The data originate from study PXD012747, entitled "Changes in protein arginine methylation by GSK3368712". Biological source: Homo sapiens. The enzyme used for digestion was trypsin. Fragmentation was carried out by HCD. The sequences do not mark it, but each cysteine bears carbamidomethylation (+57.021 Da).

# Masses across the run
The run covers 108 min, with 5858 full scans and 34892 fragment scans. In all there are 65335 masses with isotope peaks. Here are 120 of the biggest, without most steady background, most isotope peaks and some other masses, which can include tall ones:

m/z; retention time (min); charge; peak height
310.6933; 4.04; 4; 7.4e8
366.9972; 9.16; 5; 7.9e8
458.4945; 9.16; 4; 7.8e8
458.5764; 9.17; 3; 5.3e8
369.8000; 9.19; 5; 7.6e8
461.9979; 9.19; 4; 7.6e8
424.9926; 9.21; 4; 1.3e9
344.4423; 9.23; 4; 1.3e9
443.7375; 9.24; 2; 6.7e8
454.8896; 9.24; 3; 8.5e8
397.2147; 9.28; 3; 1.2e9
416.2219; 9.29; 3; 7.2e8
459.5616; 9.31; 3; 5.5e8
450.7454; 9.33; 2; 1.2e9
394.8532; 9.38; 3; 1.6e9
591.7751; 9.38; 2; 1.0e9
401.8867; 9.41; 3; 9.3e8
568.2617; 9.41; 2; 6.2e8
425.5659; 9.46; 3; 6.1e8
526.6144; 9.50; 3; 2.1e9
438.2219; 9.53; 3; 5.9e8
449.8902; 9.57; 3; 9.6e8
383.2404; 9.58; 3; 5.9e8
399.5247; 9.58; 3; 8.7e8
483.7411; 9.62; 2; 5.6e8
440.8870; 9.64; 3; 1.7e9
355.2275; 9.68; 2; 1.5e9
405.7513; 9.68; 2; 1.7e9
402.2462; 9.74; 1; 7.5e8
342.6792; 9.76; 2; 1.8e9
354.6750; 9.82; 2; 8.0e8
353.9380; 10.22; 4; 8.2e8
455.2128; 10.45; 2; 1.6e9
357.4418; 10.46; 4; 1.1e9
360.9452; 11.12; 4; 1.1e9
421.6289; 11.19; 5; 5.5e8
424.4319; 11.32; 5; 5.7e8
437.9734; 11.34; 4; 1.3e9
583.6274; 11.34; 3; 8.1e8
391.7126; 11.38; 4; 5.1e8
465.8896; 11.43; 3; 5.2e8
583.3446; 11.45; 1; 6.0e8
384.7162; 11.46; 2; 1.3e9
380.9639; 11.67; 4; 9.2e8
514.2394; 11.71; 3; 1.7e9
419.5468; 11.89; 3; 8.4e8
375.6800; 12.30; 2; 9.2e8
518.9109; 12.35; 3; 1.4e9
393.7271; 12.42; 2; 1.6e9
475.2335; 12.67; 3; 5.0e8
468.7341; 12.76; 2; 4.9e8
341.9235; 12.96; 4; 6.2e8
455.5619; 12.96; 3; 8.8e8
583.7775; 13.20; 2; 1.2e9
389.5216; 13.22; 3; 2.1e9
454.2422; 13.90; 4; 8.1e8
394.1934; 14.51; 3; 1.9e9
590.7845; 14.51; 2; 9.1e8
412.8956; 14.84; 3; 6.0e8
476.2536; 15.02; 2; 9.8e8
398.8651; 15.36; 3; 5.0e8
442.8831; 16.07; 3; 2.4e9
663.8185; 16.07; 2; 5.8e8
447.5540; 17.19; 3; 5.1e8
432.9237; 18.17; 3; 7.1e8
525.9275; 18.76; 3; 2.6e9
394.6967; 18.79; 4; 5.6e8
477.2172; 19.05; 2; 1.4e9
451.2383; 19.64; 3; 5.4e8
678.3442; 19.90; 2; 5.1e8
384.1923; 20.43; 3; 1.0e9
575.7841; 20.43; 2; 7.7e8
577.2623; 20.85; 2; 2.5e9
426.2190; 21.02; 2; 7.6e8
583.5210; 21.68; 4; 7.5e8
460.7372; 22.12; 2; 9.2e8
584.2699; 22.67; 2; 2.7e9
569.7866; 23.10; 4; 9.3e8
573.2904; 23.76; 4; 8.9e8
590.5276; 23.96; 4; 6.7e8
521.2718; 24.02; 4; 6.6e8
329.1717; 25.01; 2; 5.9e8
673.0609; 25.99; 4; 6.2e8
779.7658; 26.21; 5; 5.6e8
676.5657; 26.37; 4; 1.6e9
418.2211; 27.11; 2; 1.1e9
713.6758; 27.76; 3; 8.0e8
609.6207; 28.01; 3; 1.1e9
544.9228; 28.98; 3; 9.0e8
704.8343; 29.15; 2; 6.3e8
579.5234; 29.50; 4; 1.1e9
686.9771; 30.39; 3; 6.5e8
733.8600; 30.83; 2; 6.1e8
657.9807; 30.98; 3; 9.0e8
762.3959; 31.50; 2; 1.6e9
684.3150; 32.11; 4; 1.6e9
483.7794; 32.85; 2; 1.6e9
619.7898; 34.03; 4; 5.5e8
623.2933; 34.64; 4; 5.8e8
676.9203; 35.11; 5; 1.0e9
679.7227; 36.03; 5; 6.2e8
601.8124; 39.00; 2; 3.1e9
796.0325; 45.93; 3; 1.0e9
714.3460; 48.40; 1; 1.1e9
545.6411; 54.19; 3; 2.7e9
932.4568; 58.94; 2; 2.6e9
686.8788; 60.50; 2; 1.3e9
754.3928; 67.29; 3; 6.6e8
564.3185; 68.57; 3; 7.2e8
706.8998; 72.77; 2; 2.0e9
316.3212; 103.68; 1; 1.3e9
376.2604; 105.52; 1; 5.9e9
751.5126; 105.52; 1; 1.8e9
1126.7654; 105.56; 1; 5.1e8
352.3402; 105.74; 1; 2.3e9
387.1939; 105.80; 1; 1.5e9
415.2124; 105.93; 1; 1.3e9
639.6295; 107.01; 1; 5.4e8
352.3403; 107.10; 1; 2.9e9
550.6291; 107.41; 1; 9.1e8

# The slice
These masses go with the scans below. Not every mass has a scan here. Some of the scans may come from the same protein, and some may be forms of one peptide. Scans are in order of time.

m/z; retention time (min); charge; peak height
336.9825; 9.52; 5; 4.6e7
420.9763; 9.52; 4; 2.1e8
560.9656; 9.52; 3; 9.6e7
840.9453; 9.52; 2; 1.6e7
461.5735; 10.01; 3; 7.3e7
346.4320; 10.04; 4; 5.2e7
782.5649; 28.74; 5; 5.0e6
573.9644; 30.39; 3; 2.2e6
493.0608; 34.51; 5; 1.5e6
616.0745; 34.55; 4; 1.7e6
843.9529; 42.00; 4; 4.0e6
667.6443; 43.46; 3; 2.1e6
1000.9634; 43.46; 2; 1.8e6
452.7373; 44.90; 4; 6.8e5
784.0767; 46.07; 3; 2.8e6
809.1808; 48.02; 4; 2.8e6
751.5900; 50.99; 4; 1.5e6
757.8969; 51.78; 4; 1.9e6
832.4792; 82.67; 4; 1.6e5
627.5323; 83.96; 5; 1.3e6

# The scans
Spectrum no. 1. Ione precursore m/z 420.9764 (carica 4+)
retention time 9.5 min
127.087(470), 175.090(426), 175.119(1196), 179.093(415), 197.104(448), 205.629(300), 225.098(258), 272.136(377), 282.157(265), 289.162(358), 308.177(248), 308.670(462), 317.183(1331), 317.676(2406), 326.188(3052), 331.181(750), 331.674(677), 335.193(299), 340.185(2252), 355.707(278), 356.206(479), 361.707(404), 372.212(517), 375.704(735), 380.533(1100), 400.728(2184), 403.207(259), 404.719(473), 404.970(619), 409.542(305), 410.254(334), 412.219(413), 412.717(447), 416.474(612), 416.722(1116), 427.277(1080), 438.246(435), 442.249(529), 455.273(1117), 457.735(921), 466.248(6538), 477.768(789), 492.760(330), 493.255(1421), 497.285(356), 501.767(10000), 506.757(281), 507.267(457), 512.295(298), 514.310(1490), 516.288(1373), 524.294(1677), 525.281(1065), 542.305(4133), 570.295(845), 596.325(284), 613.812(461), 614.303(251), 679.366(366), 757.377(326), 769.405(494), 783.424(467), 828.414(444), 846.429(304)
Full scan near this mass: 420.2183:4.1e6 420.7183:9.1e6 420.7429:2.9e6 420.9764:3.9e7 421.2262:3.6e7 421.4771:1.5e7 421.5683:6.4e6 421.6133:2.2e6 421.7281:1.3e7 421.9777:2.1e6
Peak labels: y1 at 175.119, SH-28 internal at 197.104, SH internal at 225.098, y2-17 at 272.136, b2-17 at 282.157, y2 at 289.162, b6-18(2+) at 331.181, b6-17(2+) at 331.674, y6-17(2+) at 335.193, b6(2+) at 340.185, b3 at 356.206, b7(2+) at 375.704, y11(3+) at 380.533, y8(2+) at 400.728, y12(3+) at 409.542, p-18(4+) at 416.474, p-17(4+) at 416.722, a4 at 427.277, b4-17 at 438.246, b4 at 455.273, y9-17(2+) at 457.735, y9(2+) at 466.248, y10-17(2+) at 493.255, y10(2+) at 501.767, a5 at 514.310, y5 at 516.288, b5-18 at 524.294, b5-17 at 525.281, b5 at 542.305, y11(2+) at 570.295, y12(2+) at 613.812, b6 at 679.366, y8-17 at 783.424
Candidate sequences:
#1 QR[Methyl]GVSHAMGGR[Methyl]GGINR (high)

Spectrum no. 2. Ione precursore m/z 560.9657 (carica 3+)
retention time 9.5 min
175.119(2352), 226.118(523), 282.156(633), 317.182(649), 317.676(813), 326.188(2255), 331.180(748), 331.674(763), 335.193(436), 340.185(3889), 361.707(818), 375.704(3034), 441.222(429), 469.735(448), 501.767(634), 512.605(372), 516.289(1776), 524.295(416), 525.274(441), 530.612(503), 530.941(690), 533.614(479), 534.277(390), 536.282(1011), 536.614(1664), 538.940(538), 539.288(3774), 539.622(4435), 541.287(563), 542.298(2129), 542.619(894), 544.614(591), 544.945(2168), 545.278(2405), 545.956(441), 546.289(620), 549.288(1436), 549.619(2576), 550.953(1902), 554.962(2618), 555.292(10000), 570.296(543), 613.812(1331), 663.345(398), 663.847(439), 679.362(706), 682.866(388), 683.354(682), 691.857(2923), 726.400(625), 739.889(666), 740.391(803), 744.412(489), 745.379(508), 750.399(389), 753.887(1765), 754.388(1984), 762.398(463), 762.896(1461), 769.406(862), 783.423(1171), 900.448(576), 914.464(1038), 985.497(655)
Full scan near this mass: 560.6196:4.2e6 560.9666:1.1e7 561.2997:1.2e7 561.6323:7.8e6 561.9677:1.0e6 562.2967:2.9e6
The same neutral mass as scan 1, in a different charge state and at about the same time. Shared peaks include scan 1's b6, b6(2+), b7(2+), y1, y5, y10(2+), y11(2+) and y12(2+).
Peak labels: y1 at 175.119, b2-17 at 282.156, b6-18(2+) at 331.180, b6-17(2+) at 331.674, y6-17(2+) at 335.193, b6(2+) at 340.185, b7(2+) at 375.704, b8(2+) at 441.222, b9(2+) at 469.735, y10(2+) at 501.767, y5 at 516.289, b5-18 at 524.295, b5-17 at 525.274, p-18(3+) at 554.962, p-17(3+) at 555.292, y11(2+) at 570.296, y12(2+) at 613.812, y13(2+) at 663.345, y13(2+) M+1 at 663.847, b6 at 679.362, y14(2+) at 691.857, y7-17 at 726.400, b15-17(2+) at 745.379, b7 at 750.399, b15(2+) at 753.887, b15(2+) M+1 at 754.388, y8-17 at 783.423, y9-17 at 914.464, y10-17 at 985.497
Candidate sequences:
#1 QR[Methyl]GVSHAMGGR[Methyl]GGINR (high)

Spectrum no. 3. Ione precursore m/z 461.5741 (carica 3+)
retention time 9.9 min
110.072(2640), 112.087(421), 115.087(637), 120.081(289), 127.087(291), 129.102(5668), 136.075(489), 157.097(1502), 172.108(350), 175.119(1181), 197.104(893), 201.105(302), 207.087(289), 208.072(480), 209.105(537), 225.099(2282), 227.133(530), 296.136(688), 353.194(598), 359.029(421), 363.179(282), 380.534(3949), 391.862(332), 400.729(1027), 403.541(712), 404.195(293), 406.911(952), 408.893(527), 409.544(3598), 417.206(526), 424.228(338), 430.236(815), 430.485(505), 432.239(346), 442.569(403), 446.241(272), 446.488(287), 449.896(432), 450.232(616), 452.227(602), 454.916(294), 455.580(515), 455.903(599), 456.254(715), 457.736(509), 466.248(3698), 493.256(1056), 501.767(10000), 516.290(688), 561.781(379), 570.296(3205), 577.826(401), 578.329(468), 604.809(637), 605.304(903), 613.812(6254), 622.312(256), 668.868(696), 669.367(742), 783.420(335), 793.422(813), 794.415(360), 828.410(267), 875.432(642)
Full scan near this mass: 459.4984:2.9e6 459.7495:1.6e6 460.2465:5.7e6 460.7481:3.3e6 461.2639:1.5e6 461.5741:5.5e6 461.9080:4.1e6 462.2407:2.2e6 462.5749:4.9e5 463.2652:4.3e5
Against scan 2, the neutral mass is about 298.17 Da lighter. Recurring here: scan 2's y1, y5, y10(2+), y11(2+) and y12(2+). Moved by the same mass: that scan's b7 to 452.227 (b5 here).
Peak labels: immonium H at 110.072, immonium R-17 at 112.087, a2 at 129.102, b2 at 157.097, y1 at 175.119, SH-28 internal at 197.104, SH-18 internal at 207.087, HA internal at 209.105, SH internal at 225.099, SHA internal at 296.136, b4-18 at 363.179, y11(3+) at 380.534, y8(2+) at 400.729, y12(3+) at 409.544, a5 at 424.228, y13(3+) at 442.569, b5 at 452.227, p-17(3+) at 455.903, y9-17(2+) at 457.736, y9(2+) at 466.248, y10-17(2+) at 493.256, y10(2+) at 501.767, y5 at 516.290, y11-17(2+) at 561.781, y11(2+) at 570.296, y12-17(2+) at 605.304, y12(2+) at 613.812, y8-17 at 783.420
Candidate sequences:
#1 GVSHAMGGR[Methyl]GGINR (very high)

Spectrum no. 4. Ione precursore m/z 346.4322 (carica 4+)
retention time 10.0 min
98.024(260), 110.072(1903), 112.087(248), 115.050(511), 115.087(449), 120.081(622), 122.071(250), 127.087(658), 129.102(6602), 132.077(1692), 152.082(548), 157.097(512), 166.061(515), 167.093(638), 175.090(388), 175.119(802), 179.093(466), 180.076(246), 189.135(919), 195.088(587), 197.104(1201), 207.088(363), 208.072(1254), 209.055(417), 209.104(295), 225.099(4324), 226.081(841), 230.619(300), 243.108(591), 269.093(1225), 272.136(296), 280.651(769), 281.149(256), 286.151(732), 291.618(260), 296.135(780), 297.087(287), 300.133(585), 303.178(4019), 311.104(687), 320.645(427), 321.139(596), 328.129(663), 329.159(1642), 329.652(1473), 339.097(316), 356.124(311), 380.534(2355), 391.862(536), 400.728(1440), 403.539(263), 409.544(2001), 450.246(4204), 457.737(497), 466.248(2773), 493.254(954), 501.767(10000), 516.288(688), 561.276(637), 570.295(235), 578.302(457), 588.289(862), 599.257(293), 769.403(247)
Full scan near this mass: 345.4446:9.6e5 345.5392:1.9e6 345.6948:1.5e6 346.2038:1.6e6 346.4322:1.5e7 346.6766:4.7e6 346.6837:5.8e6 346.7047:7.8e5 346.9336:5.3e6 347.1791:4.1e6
The same neutral mass as scan 3, at another charge and at about the same time. The peaks in common include that scan's y1, y5, y8(2+), y9(2+), y10(2+), y11(2+), y11(3+) and y12(3+).
Peak labels: immonium H at 110.072, immonium R-17 at 112.087, GG internal at 115.050, a2 at 129.102, b2 at 157.097, y1 at 175.119, SH-28 internal at 197.104, SH-18 internal at 207.088, HA internal at 209.104, SH internal at 225.099, y2-17 at 272.136, SHA internal at 296.135, b7(2+) at 320.645, y11(3+) at 380.534, y8(2+) at 400.728, b13(3+) at 403.539, y12(3+) at 409.544, y9-17(2+) at 457.737, y9(2+) at 466.248, y10-17(2+) at 493.254, y10(2+) at 501.767, y5 at 516.288, y11(2+) at 570.295
Candidate sequences:
#1 GVSHAMGGR[Methyl]GGINR (moderate)
#2 GVSHAMGGRGGINR[Methyl] (very low)

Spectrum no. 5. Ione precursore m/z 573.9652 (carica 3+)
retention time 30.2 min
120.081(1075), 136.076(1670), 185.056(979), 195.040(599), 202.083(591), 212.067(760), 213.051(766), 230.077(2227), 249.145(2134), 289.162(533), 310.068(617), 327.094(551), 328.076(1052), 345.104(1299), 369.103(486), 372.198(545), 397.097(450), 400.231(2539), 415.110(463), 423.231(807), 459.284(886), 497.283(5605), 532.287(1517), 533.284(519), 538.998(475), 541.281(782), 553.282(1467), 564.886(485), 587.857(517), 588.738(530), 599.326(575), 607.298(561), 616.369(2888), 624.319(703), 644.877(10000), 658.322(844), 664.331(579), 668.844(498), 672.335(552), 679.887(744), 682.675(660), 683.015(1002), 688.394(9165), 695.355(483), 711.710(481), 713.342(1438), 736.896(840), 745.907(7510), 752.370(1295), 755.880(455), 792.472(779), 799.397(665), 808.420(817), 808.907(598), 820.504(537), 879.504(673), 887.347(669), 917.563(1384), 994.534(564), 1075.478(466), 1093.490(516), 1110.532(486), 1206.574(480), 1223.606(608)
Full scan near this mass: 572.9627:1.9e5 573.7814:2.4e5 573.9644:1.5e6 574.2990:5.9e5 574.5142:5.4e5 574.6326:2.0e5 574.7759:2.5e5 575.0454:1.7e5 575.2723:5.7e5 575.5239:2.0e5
Peak labels: a2 at 202.083, b2-18 at 212.067, b2-17 at 213.051, b2 at 230.077, y5(2+) at 249.145, b3-18 at 327.094, b3-17 at 328.076, b3 at 345.104, GGSR[Methyl] internal at 372.198, y4 at 400.231, b4-17 at 415.110, y9(2+) at 459.284, y5 at 497.283, y11(2+) at 587.857, y12(2+) at 616.369, y13(2+) at 644.877, y14-17(2+) at 679.887, y14(2+) at 688.394, y15-18(2+) at 736.896, y15(2+) at 745.907, y8 at 820.504, y9 at 917.563, b11-17 at 1093.490, b12-17 at 1206.574, b12 at 1223.606
Candidate sequences:
#1 DNDSGGSR[Methyl]PPLLPPGGR[Methyl] (high)

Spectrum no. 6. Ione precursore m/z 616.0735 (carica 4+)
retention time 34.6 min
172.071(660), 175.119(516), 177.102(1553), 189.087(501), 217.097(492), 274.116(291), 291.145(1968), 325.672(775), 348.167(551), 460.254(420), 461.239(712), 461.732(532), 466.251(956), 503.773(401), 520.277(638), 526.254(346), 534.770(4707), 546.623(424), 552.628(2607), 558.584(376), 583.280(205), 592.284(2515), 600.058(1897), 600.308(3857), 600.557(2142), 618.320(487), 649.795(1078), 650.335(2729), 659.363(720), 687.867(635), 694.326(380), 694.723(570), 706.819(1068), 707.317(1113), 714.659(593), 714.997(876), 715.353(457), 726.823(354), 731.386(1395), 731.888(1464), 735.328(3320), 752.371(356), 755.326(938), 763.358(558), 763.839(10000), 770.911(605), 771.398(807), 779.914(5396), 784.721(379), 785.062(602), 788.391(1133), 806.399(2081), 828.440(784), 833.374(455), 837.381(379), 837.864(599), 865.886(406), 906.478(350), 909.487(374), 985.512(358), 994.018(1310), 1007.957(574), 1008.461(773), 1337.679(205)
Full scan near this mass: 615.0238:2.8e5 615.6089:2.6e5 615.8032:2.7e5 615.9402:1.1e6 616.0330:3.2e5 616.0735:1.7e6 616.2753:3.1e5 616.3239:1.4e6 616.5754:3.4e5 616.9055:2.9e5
Peak labels: y1 at 175.119, b2 at 189.087, y6(2+) at 325.672, KPFS internal at 460.254, y4 at 466.251, y15(3+) at 520.277, y16(3+) at 552.628, y6 at 650.335, y12(2+) at 659.363, y13(2+) at 687.867, y14(2+) at 731.386, y14(2+) M+1 at 731.888, y15-18(2+) at 770.911, y15-17(2+) at 771.398, y15(2+) at 779.914, b8-18 at 788.391, b8 at 806.399, y16(2+) at 828.440, b18(2+) at 906.478, y19-17(2+) at 985.512, y19(2+) at 994.018
Candidate sequences:
#1 STSAKPFSPPSGPGR[Methyl]FPVPSPGHR (high)

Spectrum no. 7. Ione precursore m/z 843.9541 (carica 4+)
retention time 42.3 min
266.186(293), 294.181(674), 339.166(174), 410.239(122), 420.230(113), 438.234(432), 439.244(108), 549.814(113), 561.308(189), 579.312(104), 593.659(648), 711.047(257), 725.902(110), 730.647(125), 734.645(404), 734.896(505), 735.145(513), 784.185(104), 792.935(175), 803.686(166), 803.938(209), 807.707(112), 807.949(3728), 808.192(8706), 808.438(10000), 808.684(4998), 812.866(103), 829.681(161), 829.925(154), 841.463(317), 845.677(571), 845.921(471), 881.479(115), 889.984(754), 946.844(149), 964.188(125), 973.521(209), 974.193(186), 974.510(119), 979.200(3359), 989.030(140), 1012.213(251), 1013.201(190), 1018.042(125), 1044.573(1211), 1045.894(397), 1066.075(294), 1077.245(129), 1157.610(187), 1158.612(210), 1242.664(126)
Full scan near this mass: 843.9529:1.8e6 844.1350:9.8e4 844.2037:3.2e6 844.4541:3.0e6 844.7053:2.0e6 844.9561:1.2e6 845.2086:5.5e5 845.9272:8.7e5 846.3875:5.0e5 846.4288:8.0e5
Peak labels: PPV internal at 294.181, b4 at 339.166, a5 at 410.239, b5-18 at 420.230, b5 at 438.234, y17(3+) at 561.308, y18(3+) at 593.659, y22(3+) at 711.047, y16(2+) at 792.935, y17(2+) at 841.463, y18-17(2+) at 881.479, y18(2+) at 889.984, y29(3+) at 946.844, y30(3+) at 979.200, y20(2+) at 989.030, y31(3+) at 1012.213, y32(3+) at 1044.573, y22(2+) at 1066.075, b13 at 1242.664
Candidate sequences:
#1 GSPPVPGGPR[Dimethyl]QPSPGPTPPPFPGNR[Dimethyl]GTALGGGSIR (very low)

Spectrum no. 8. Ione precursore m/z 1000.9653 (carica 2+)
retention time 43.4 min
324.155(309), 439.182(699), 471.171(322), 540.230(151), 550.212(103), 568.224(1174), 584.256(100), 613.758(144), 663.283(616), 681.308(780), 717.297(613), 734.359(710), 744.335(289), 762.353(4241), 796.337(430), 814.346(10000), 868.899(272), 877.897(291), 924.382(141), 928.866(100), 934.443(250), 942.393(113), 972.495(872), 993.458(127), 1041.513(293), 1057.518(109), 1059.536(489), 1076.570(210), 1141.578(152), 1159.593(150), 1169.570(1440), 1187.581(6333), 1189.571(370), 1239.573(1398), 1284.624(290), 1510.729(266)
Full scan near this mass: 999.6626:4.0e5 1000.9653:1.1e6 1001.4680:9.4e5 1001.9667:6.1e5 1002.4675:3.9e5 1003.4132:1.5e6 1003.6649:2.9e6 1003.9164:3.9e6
Peak labels: PPE internal at 324.155, PPED internal at 439.182, PEDE internal at 471.171, PPEDE internal at 568.224, PEDEL internal at 584.256, b7 at 663.283, PPEDEL internal at 681.308, y6 at 717.297, a8 at 734.359, b8-18 at 744.335, b8 at 762.353, y7-18 at 796.337, y7 at 814.346, b17-18(2+) at 868.899, b17(2+) at 877.897, y8-18 at 924.382, b18(2+) at 934.443, y8 at 942.393, b10 at 972.495, b11-18 at 1041.513, b11 at 1059.536, a12 at 1159.593, b12-18 at 1169.570, b12 at 1187.581, y11 at 1239.573, b13 at 1284.624, b15 at 1510.729
Candidate sequences:
#1 GGEHGPQVPLSQPPEDELD (very high)

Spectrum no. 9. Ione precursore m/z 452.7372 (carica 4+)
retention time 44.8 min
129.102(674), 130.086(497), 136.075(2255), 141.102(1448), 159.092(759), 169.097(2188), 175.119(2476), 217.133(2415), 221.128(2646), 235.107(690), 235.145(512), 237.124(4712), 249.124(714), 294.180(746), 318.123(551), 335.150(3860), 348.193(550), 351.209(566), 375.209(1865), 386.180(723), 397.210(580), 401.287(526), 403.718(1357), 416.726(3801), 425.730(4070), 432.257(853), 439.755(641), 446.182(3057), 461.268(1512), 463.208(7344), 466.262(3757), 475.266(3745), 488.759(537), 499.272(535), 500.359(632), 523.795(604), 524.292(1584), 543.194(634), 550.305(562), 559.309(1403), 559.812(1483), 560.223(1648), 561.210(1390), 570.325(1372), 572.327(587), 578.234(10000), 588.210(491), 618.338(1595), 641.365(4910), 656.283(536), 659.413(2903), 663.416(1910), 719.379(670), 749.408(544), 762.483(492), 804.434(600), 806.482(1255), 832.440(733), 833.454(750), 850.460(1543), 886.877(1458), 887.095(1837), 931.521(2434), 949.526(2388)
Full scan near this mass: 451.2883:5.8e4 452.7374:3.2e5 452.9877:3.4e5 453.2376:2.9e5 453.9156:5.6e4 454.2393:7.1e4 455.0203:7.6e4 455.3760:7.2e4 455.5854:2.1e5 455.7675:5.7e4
Peak labels: PA-28 internal at 141.102, PA internal at 169.097, y1 at 175.119, a2 at 221.128, b2 at 249.124, y2-17 at 318.123, y2 at 335.150, b6(2+) at 375.209, b3 at 386.180, PALD internal at 397.210, b7-18(2+) at 416.726, b7(2+) at 425.730, y3-17 at 446.182, y3 at 463.208, b8-18(2+) at 466.262, b8(2+) at 475.266, b4 at 499.272, b9(2+) at 523.795, b10-18(2+) at 550.305, b10(2+) at 559.309, b10(2+) M+1 at 559.812, y4-18 at 560.223, y4-17 at 561.210, y4 at 578.234, b6 at 749.408, b7-18 at 832.440, b7 at 850.460, b8-18 at 931.521, b8 at 949.526
Candidate sequences:
#1 TFHLLHTVPALDQCR (very high)

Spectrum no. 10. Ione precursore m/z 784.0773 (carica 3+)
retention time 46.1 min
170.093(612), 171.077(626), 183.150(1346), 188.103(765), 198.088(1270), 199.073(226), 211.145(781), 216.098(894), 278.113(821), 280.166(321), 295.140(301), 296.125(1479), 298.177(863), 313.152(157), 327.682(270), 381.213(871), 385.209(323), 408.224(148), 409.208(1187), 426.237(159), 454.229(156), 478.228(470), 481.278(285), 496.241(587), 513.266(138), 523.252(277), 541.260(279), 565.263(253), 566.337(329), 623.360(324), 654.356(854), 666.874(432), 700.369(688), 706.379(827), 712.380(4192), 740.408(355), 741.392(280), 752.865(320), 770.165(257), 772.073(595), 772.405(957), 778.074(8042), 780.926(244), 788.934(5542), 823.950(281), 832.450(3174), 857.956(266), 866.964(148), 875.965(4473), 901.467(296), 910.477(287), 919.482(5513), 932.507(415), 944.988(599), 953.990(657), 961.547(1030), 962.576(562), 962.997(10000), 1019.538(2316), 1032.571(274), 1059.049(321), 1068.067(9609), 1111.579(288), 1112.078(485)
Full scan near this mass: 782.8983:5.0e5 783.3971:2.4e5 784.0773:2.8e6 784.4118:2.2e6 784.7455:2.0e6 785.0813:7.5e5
Peak labels: PL-28 internal at 183.150, a2 at 188.103, b2-18 at 198.088, b2-17 at 199.073, PL internal at 211.145, b2 at 216.098, SPL-18 internal at 280.166, b3-18 at 295.140, b3-17 at 296.125, SPL internal at 298.177, b3 at 313.152, y6(2+) at 327.682, SPLS internal at 385.209, b4-18 at 408.224, b4-17 at 409.208, b4 at 426.237, y9(2+) at 481.278, b5-17 at 496.241, b5 at 513.266, y10(2+) at 566.337, y11(2+) at 623.360, y6 at 654.356, y12(2+) at 666.874, y20(3+) at 712.380, y13(2+) at 740.408, y21(3+) at 741.392, p-18(3+) at 778.074, y14(2+) at 788.934, y15(2+) at 832.450, y16-18(2+) at 866.964, y16(2+) at 875.965, y17-18(2+) at 910.477, y17(2+) at 919.482, y18-18(2+) at 953.990, y9 at 961.547, y18(2+) at 962.997, y19(2+) at 1019.538, y20(2+) at 1068.067, y21(2+) at 1111.579, y21(2+) M+1 at 1112.078
Candidate sequences:
#1 QSPLSSSSPFSNR[Methyl]PPLPPTPSR (very high)

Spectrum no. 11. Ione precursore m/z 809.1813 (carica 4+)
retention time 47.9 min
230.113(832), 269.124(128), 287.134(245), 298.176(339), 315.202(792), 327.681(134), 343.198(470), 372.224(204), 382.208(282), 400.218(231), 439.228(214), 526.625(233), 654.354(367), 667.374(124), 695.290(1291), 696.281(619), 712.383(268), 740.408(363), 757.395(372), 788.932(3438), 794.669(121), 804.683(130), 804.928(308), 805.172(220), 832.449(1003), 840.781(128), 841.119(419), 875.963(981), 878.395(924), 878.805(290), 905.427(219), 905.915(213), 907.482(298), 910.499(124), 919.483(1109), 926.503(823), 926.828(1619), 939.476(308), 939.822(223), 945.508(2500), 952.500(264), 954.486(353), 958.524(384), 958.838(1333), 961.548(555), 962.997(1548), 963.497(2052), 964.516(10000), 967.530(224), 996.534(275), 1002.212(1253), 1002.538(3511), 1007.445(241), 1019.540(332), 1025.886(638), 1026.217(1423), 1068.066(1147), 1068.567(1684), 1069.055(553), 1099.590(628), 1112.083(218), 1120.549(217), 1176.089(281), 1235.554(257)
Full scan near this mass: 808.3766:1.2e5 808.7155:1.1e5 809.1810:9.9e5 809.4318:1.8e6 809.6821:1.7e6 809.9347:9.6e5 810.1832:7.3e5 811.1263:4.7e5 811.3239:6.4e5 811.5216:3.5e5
Against scan 10, this peptide measures about 883.49 Da heavier. The peaks in common include that scan's y14(2+), y15(2+), y16(2+), y17(2+), y18(2+), y19(2+), y20(2+) and y20(3+). Moved by the same mass: that scan's b2 to 1099.590 (b12 here).
Peak labels: b3 at 230.113, SPL internal at 298.176, a4 at 315.202, y6(2+) at 327.681, b4 at 343.198, a5 at 372.224, b5-18 at 382.208, b5 at 400.218, b6-18 at 439.228, y6 at 654.354, y20(3+) at 712.383, y13(2+) at 740.408, y14(2+) at 788.932, p-18(4+) at 804.683, p-17(4+) at 804.928, p-17(4+) M+1 at 805.172, y15(2+) at 832.449, y23(3+) at 840.781, y16(2+) at 875.963, y25(3+) at 907.482, y17(2+) at 919.483, y26(3+) at 926.503, y27(3+) at 945.508, y18-17(2+) at 954.486, y9 at 961.548, y18(2+) at 962.997, y18(2+) M+1 at 963.497, y28(3+) at 964.516, y29(3+) at 1002.212, y29(3+) M+1 at 1002.538, y19(2+) at 1019.540, y30(3+) at 1025.886, y30(3+) M+1 at 1026.217, y20(2+) at 1068.066, y20(2+) M+1 at 1068.567, b12 at 1099.590
Candidate sequences:
#1 GTALGGGSIR[Methyl]QSPLSSSSPFSNR[Methyl]PPLPPTPSR (moderate)

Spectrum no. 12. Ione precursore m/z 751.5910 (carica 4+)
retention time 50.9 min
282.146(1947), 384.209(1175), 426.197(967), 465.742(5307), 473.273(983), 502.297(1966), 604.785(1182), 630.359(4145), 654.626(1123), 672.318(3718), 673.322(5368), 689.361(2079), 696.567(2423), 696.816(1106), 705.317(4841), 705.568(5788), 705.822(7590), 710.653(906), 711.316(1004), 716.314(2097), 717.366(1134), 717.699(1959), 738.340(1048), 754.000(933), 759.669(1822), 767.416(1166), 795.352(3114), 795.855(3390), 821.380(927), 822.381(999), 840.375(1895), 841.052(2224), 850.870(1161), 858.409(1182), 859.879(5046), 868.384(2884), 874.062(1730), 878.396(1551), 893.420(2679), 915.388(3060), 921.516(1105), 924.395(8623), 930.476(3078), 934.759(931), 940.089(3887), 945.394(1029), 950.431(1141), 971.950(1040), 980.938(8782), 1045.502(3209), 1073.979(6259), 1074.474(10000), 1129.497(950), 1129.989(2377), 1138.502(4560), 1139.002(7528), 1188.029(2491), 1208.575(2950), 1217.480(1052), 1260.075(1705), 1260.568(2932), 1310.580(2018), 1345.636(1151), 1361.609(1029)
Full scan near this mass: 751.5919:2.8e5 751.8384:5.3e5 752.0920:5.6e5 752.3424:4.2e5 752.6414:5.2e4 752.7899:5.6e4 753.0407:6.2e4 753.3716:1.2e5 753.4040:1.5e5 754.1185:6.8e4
Peak labels: y6(2+) at 384.209, y7(2+) at 465.742, y4 at 502.297, y9(2+) at 604.785, y5 at 630.359, y10(2+) at 673.322, y23(4+) at 705.317, y23(4+) M+1 at 705.568, y23(4+) M+2 at 705.822, y16(3+) at 716.314, y6 at 767.416, y12(2+) at 795.352, y12(2+) M+1 at 795.855, y19(3+) at 821.380, y20(3+) at 840.375, y13-18(2+) at 850.870, y13(2+) at 859.879, y21(3+) at 874.062, b23(3+) at 915.388, y14(2+) at 924.395, y7 at 930.476, y23(3+) at 940.089, y15-18(2+) at 971.950, y15(2+) at 980.938, y8 at 1045.502, y16(2+) at 1073.979, y16(2+) M+1 at 1074.474, y17-18(2+) at 1129.497, y17-17(2+) at 1129.989, y17(2+) at 1138.502, y17(2+) M+1 at 1139.002, y18(2+) at 1188.029, y9 at 1208.575, y20(2+) at 1260.075, y20(2+) M+1 at 1260.568, y21(2+) at 1310.580, y10 at 1345.636
Candidate sequences:
#1 ANPTTGSVEWLEEDEHYDYHQEIAR[Methyl] (very high)

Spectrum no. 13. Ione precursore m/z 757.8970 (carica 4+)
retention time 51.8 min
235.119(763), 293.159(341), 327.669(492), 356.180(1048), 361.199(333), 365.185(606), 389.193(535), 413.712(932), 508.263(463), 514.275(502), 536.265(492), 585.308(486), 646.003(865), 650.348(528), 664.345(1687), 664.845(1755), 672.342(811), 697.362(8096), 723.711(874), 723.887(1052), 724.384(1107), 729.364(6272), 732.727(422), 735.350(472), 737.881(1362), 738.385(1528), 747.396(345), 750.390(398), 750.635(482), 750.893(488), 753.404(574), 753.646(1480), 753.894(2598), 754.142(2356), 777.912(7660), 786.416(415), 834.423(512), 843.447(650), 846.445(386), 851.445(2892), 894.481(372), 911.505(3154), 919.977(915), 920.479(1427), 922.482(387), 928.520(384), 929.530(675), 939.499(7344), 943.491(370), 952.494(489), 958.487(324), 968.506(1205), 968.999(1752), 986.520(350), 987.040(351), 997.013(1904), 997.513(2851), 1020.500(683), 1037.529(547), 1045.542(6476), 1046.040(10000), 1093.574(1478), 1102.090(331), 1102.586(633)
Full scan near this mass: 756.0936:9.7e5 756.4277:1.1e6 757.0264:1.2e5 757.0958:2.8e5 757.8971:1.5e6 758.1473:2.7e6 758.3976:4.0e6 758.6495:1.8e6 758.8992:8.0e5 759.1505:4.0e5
Peak labels: PH internal at 235.119, b6(2+) at 293.159, b7-18(2+) at 327.669, b8-18(2+) at 356.180, b8(2+) at 365.185, PGPH internal at 389.193, b9(2+) at 413.712, b5 at 514.275, PGPHF internal at 536.265, b6 at 585.308, y17(3+) at 646.003, b14(2+) at 664.345, b14(2+) M+1 at 664.845, b7 at 672.342, y19(3+) at 697.362, b8 at 729.364, y6 at 735.350, b15(2+) at 737.881, b15(2+) M+1 at 738.385, p-17(4+) at 753.646, p-17(4+) M+1 at 753.894, p-17(4+) M+2 at 754.142, y14(2+) at 777.912, b16(2+) at 786.416, y7 at 834.423, b25(3+) at 846.445, y15(2+) at 851.445, a10 at 911.505, b19(2+) at 919.977, b19(2+) M+1 at 920.479, b10-17 at 922.482, b10 at 939.499, y17(2+) at 968.506, y17(2+) M+1 at 968.999, y18(2+) at 997.013, y18(2+) M+1 at 997.513, y9 at 1020.500, y19(2+) at 1045.542, y19(2+) M+1 at 1046.040, b12 at 1093.574, y20(2+) at 1102.090, y20(2+) M+1 at 1102.586
Candidate sequences:
#1 R[Methyl]GASQASGPLPGPHFPLPGR[Methyl]GEVWGPGYR (moderate)

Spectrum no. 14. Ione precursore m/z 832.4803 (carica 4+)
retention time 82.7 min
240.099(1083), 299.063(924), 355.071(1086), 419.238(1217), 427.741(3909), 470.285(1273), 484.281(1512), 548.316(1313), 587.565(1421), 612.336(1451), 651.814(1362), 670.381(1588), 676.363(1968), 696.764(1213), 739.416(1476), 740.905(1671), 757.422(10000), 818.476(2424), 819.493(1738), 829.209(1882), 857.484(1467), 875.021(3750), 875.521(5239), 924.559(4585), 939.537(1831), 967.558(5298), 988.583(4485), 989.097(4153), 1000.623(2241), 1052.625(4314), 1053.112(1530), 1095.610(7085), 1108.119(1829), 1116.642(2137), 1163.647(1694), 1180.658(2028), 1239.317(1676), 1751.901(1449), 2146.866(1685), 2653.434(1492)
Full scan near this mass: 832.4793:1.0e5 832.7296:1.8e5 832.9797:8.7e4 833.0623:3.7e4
Peak labels: b8(2+) at 427.741, b9(2+) at 484.281, b10(2+) at 548.316, b11(2+) at 612.336, b6 at 670.381, b12(2+) at 676.363, b7-18 at 739.416, b7 at 757.422, y15(2+) at 818.476, y23(3+) at 857.484, y16(2+) at 875.021, y16(2+) M+1 at 875.521, y17(2+) at 924.559, b9 at 967.558, y18(2+) at 988.583, y9 at 1000.623, y19(2+) at 1052.625, b10 at 1095.610, y20-17(2+) at 1108.119, y20(2+) at 1116.642, y21(2+) at 1180.658
Candidate sequences:
#1 TLR[Dimethyl]SPSSPLQQQQVLSILHANPQLLAAFIK (very low)

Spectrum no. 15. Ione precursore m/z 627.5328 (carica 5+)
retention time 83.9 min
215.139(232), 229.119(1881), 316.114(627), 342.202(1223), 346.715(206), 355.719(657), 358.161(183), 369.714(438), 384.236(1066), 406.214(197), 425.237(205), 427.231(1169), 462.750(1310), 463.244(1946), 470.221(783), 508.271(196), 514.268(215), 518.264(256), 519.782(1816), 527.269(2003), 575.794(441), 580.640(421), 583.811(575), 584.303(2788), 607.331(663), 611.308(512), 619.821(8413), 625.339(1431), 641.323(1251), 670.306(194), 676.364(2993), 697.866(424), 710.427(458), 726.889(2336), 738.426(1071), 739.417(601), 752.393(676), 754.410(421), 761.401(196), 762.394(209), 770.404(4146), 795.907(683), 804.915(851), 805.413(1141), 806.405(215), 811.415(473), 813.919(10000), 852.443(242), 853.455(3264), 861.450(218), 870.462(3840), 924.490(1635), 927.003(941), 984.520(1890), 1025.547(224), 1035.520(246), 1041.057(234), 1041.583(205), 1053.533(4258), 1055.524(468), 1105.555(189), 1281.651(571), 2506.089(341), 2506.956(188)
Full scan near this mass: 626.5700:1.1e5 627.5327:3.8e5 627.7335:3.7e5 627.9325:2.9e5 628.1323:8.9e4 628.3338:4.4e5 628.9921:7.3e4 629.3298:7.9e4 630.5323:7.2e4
Peak labels: TL internal at 215.139, LD internal at 229.119, DAE internal at 316.114, IDL internal at 342.202, EID internal at 358.161, b8(2+) at 369.714, b4 at 384.236, y8(2+) at 406.214, b9(2+) at 427.231, b10(2+) at 462.750, y9(2+) at 463.244, PGSLD internal at 470.221, b11-18(2+) at 518.264, y10(2+) at 519.782, y5 at 527.269, y11-17(2+) at 575.794, y17(3+) at 580.640, b12(2+) at 583.811, y11(2+) at 584.303, b7-18 at 607.331, y12-17(2+) at 611.308, y12(2+) at 619.821, b7 at 625.339, b13(2+) at 641.323, y13(2+) at 676.364, b14(2+) at 697.866, a8 at 710.427, y14(2+) at 726.889, b8 at 738.426, y7 at 754.410, y15-18(2+) at 761.401, y15(2+) at 770.404, y16-18(2+) at 804.915, y16-17(2+) at 805.413, y16(2+) at 813.919, b9 at 853.455, y17-18(2+) at 861.450, y17(2+) at 870.462, b10 at 924.490, y18(2+) at 927.003, y19(2+) at 984.520, b11-18 at 1035.520, y20(2+) at 1041.057, b11 at 1053.533, b13 at 1281.651
Candidate sequences:
#1 GGLRPGSLDAEIDLLSSTLAELNGGR[Methyl]GHASR (moderate)
#2 GGLRPGSLDAEIDLLSSTLAELNGGRGHASR[Methyl] (very low)

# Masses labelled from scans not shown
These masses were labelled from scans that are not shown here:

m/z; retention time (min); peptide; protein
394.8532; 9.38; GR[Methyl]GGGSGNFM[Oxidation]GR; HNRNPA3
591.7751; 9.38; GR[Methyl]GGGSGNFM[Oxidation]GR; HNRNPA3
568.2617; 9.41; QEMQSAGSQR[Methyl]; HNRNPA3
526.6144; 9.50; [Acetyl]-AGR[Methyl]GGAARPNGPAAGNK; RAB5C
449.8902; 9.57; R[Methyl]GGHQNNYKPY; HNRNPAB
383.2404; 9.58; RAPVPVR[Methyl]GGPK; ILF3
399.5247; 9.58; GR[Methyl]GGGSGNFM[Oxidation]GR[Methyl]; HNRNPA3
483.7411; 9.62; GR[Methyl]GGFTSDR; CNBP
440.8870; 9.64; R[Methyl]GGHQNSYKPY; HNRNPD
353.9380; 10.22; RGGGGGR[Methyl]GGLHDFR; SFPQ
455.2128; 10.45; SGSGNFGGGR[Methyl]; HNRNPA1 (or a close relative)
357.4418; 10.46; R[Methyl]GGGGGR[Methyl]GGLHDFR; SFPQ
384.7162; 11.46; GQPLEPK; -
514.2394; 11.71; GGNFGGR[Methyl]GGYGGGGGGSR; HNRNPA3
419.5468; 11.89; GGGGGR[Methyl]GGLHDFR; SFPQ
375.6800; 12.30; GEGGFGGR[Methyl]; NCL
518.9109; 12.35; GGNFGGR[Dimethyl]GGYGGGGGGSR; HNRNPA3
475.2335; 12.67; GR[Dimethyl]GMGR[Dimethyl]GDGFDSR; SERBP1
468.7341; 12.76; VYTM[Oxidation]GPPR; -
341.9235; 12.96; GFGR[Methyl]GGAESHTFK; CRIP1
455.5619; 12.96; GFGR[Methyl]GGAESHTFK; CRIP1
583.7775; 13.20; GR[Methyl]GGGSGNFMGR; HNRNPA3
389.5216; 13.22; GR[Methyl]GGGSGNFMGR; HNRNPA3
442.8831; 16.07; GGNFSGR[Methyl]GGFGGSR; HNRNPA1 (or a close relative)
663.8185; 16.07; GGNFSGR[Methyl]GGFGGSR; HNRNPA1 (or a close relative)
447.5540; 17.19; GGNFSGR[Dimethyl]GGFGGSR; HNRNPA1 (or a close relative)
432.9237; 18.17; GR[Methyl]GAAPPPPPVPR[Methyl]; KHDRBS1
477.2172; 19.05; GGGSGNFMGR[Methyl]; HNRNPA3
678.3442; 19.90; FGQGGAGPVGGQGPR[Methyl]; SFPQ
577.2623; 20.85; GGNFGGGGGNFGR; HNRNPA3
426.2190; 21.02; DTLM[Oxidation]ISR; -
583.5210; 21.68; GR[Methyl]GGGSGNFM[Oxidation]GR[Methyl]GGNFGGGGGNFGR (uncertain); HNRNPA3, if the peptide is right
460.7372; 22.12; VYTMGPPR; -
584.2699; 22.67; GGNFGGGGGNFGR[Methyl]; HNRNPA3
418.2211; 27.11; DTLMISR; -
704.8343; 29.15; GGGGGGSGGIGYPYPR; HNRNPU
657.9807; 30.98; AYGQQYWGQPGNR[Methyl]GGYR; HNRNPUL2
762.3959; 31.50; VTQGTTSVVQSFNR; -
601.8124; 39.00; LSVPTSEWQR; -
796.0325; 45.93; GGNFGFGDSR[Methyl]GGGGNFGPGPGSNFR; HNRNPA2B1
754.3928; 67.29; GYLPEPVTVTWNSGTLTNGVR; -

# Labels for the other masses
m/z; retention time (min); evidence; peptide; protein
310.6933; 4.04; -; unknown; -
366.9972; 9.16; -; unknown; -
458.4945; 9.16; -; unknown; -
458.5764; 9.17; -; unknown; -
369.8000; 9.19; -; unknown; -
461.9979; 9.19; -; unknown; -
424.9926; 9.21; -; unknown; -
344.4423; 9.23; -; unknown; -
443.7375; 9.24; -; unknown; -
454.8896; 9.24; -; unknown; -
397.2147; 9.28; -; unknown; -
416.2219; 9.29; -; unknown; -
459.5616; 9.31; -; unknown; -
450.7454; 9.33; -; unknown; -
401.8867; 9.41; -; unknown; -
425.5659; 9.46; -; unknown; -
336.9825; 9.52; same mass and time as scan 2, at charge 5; QR[Methyl]GVSHAMGGR[Methyl]GGINR; TPR
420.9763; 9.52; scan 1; QR[Methyl]GVSHAMGGR[Methyl]GGINR; TPR
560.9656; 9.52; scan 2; QR[Methyl]GVSHAMGGR[Methyl]GGINR; TPR
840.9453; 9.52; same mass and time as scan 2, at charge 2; QR[Methyl]GVSHAMGGR[Methyl]GGINR; TPR
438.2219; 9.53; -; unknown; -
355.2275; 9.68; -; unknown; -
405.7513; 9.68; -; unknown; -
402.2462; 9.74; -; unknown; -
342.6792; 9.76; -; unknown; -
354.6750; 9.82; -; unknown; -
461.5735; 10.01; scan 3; GVSHAMGGR[Methyl]GGINR; TPR
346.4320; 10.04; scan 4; GVSHAMGGR[Methyl]GGINR (site uncertain); TPR
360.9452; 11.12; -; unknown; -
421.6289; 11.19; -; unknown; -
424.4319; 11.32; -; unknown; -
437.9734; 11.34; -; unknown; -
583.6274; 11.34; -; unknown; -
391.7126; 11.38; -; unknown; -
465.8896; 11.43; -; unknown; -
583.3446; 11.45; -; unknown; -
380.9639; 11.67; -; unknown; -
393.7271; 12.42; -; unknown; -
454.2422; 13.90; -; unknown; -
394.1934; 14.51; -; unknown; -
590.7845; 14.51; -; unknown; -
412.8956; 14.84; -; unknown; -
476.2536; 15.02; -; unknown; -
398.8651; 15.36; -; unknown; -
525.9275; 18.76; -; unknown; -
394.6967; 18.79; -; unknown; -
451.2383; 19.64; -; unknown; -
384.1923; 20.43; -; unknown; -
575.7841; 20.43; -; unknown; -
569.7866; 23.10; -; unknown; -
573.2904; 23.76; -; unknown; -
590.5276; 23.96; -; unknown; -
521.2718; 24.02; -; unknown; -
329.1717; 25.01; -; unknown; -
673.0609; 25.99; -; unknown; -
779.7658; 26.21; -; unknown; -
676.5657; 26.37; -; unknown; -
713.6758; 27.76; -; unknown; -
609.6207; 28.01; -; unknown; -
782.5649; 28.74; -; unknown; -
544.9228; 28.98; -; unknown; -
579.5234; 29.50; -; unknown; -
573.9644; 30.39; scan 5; DNDSGGSR[Methyl]PPLLPPGGR[Methyl]; WIPF1
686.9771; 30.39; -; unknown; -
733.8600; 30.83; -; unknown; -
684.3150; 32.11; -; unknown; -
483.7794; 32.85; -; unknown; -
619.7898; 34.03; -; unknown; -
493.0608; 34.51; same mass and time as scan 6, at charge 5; STSAKPFSPPSGPGR[Methyl]FPVPSPGHR; WIPF1
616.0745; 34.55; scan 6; STSAKPFSPPSGPGR[Methyl]FPVPSPGHR; WIPF1
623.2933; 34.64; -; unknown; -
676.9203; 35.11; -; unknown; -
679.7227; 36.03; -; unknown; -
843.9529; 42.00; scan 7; GSPPVPGGPR[Dimethyl]QPSPGPTPPPFPGNR[Dimethyl]GTALGGGSIR (only a guess); WIPF1, if the peptide is right
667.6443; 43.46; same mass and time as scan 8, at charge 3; GGEHGPQVPLSQPPEDELD; TRIP6
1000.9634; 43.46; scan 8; GGEHGPQVPLSQPPEDELD; TRIP6
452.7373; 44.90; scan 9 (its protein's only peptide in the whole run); TFHLLHTVPALDQCR; DCAF1 (rests on one peptide)
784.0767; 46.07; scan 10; QSPLSSSSPFSNR[Methyl]PPLPPTPSR; WIPF1
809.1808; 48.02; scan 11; GTALGGGSIR[Methyl]QSPLSSSSPFSNR[Methyl]PPLPPTPSR (uncertain); WIPF1, if the peptide is right
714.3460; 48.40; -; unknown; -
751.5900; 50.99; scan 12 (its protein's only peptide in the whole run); ANPTTGSVEWLEEDEHYDYHQEIAR[Methyl]; PRMT7 (rests on one peptide)
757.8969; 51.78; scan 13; R[Methyl]GASQASGPLPGPHFPLPGR[Methyl]GEVWGPGYR (uncertain); TRIP6, if the peptide is right
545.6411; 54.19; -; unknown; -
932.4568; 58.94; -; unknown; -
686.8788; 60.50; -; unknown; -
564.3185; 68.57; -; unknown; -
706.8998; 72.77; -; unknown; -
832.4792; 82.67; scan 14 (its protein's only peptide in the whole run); TLR[Dimethyl]SPSSPLQQQQVLSILHANPQLLAAFIK (only a guess); EP300, if the peptide is right (rests on one peptide)
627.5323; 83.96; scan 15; GGLRPGSLDAEIDLLSSTLAELNGGR[Methyl]GHASR (site uncertain); TRIP6
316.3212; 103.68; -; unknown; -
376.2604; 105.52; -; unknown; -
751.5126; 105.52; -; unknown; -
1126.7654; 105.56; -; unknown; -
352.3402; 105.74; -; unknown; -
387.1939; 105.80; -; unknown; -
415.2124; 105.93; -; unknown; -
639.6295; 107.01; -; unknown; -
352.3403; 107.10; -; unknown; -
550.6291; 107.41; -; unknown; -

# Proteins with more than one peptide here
- Scans 1, 2, 3 and 4: 2 peptides of Nucleoprotein TPR (TPR, P12270). These scans cover residues 2344-2359 of its 2363 residues.
- Scans 5, 6 and 10: 3 peptides of WAS/WASL-interacting protein family member 1 (WIPF1, O43516). These scans cover residues 118-158 and 237-258 of its 503 residues. Scans 7 and 11 may belong here too.
- Scans 8 and 15: 2 peptides of Thyroid receptor-interacting protein 6 (TRIP6, Q15654). These scans cover residues 86-116 and 239-257 of its 476 residues. Scan 13 may belong here too.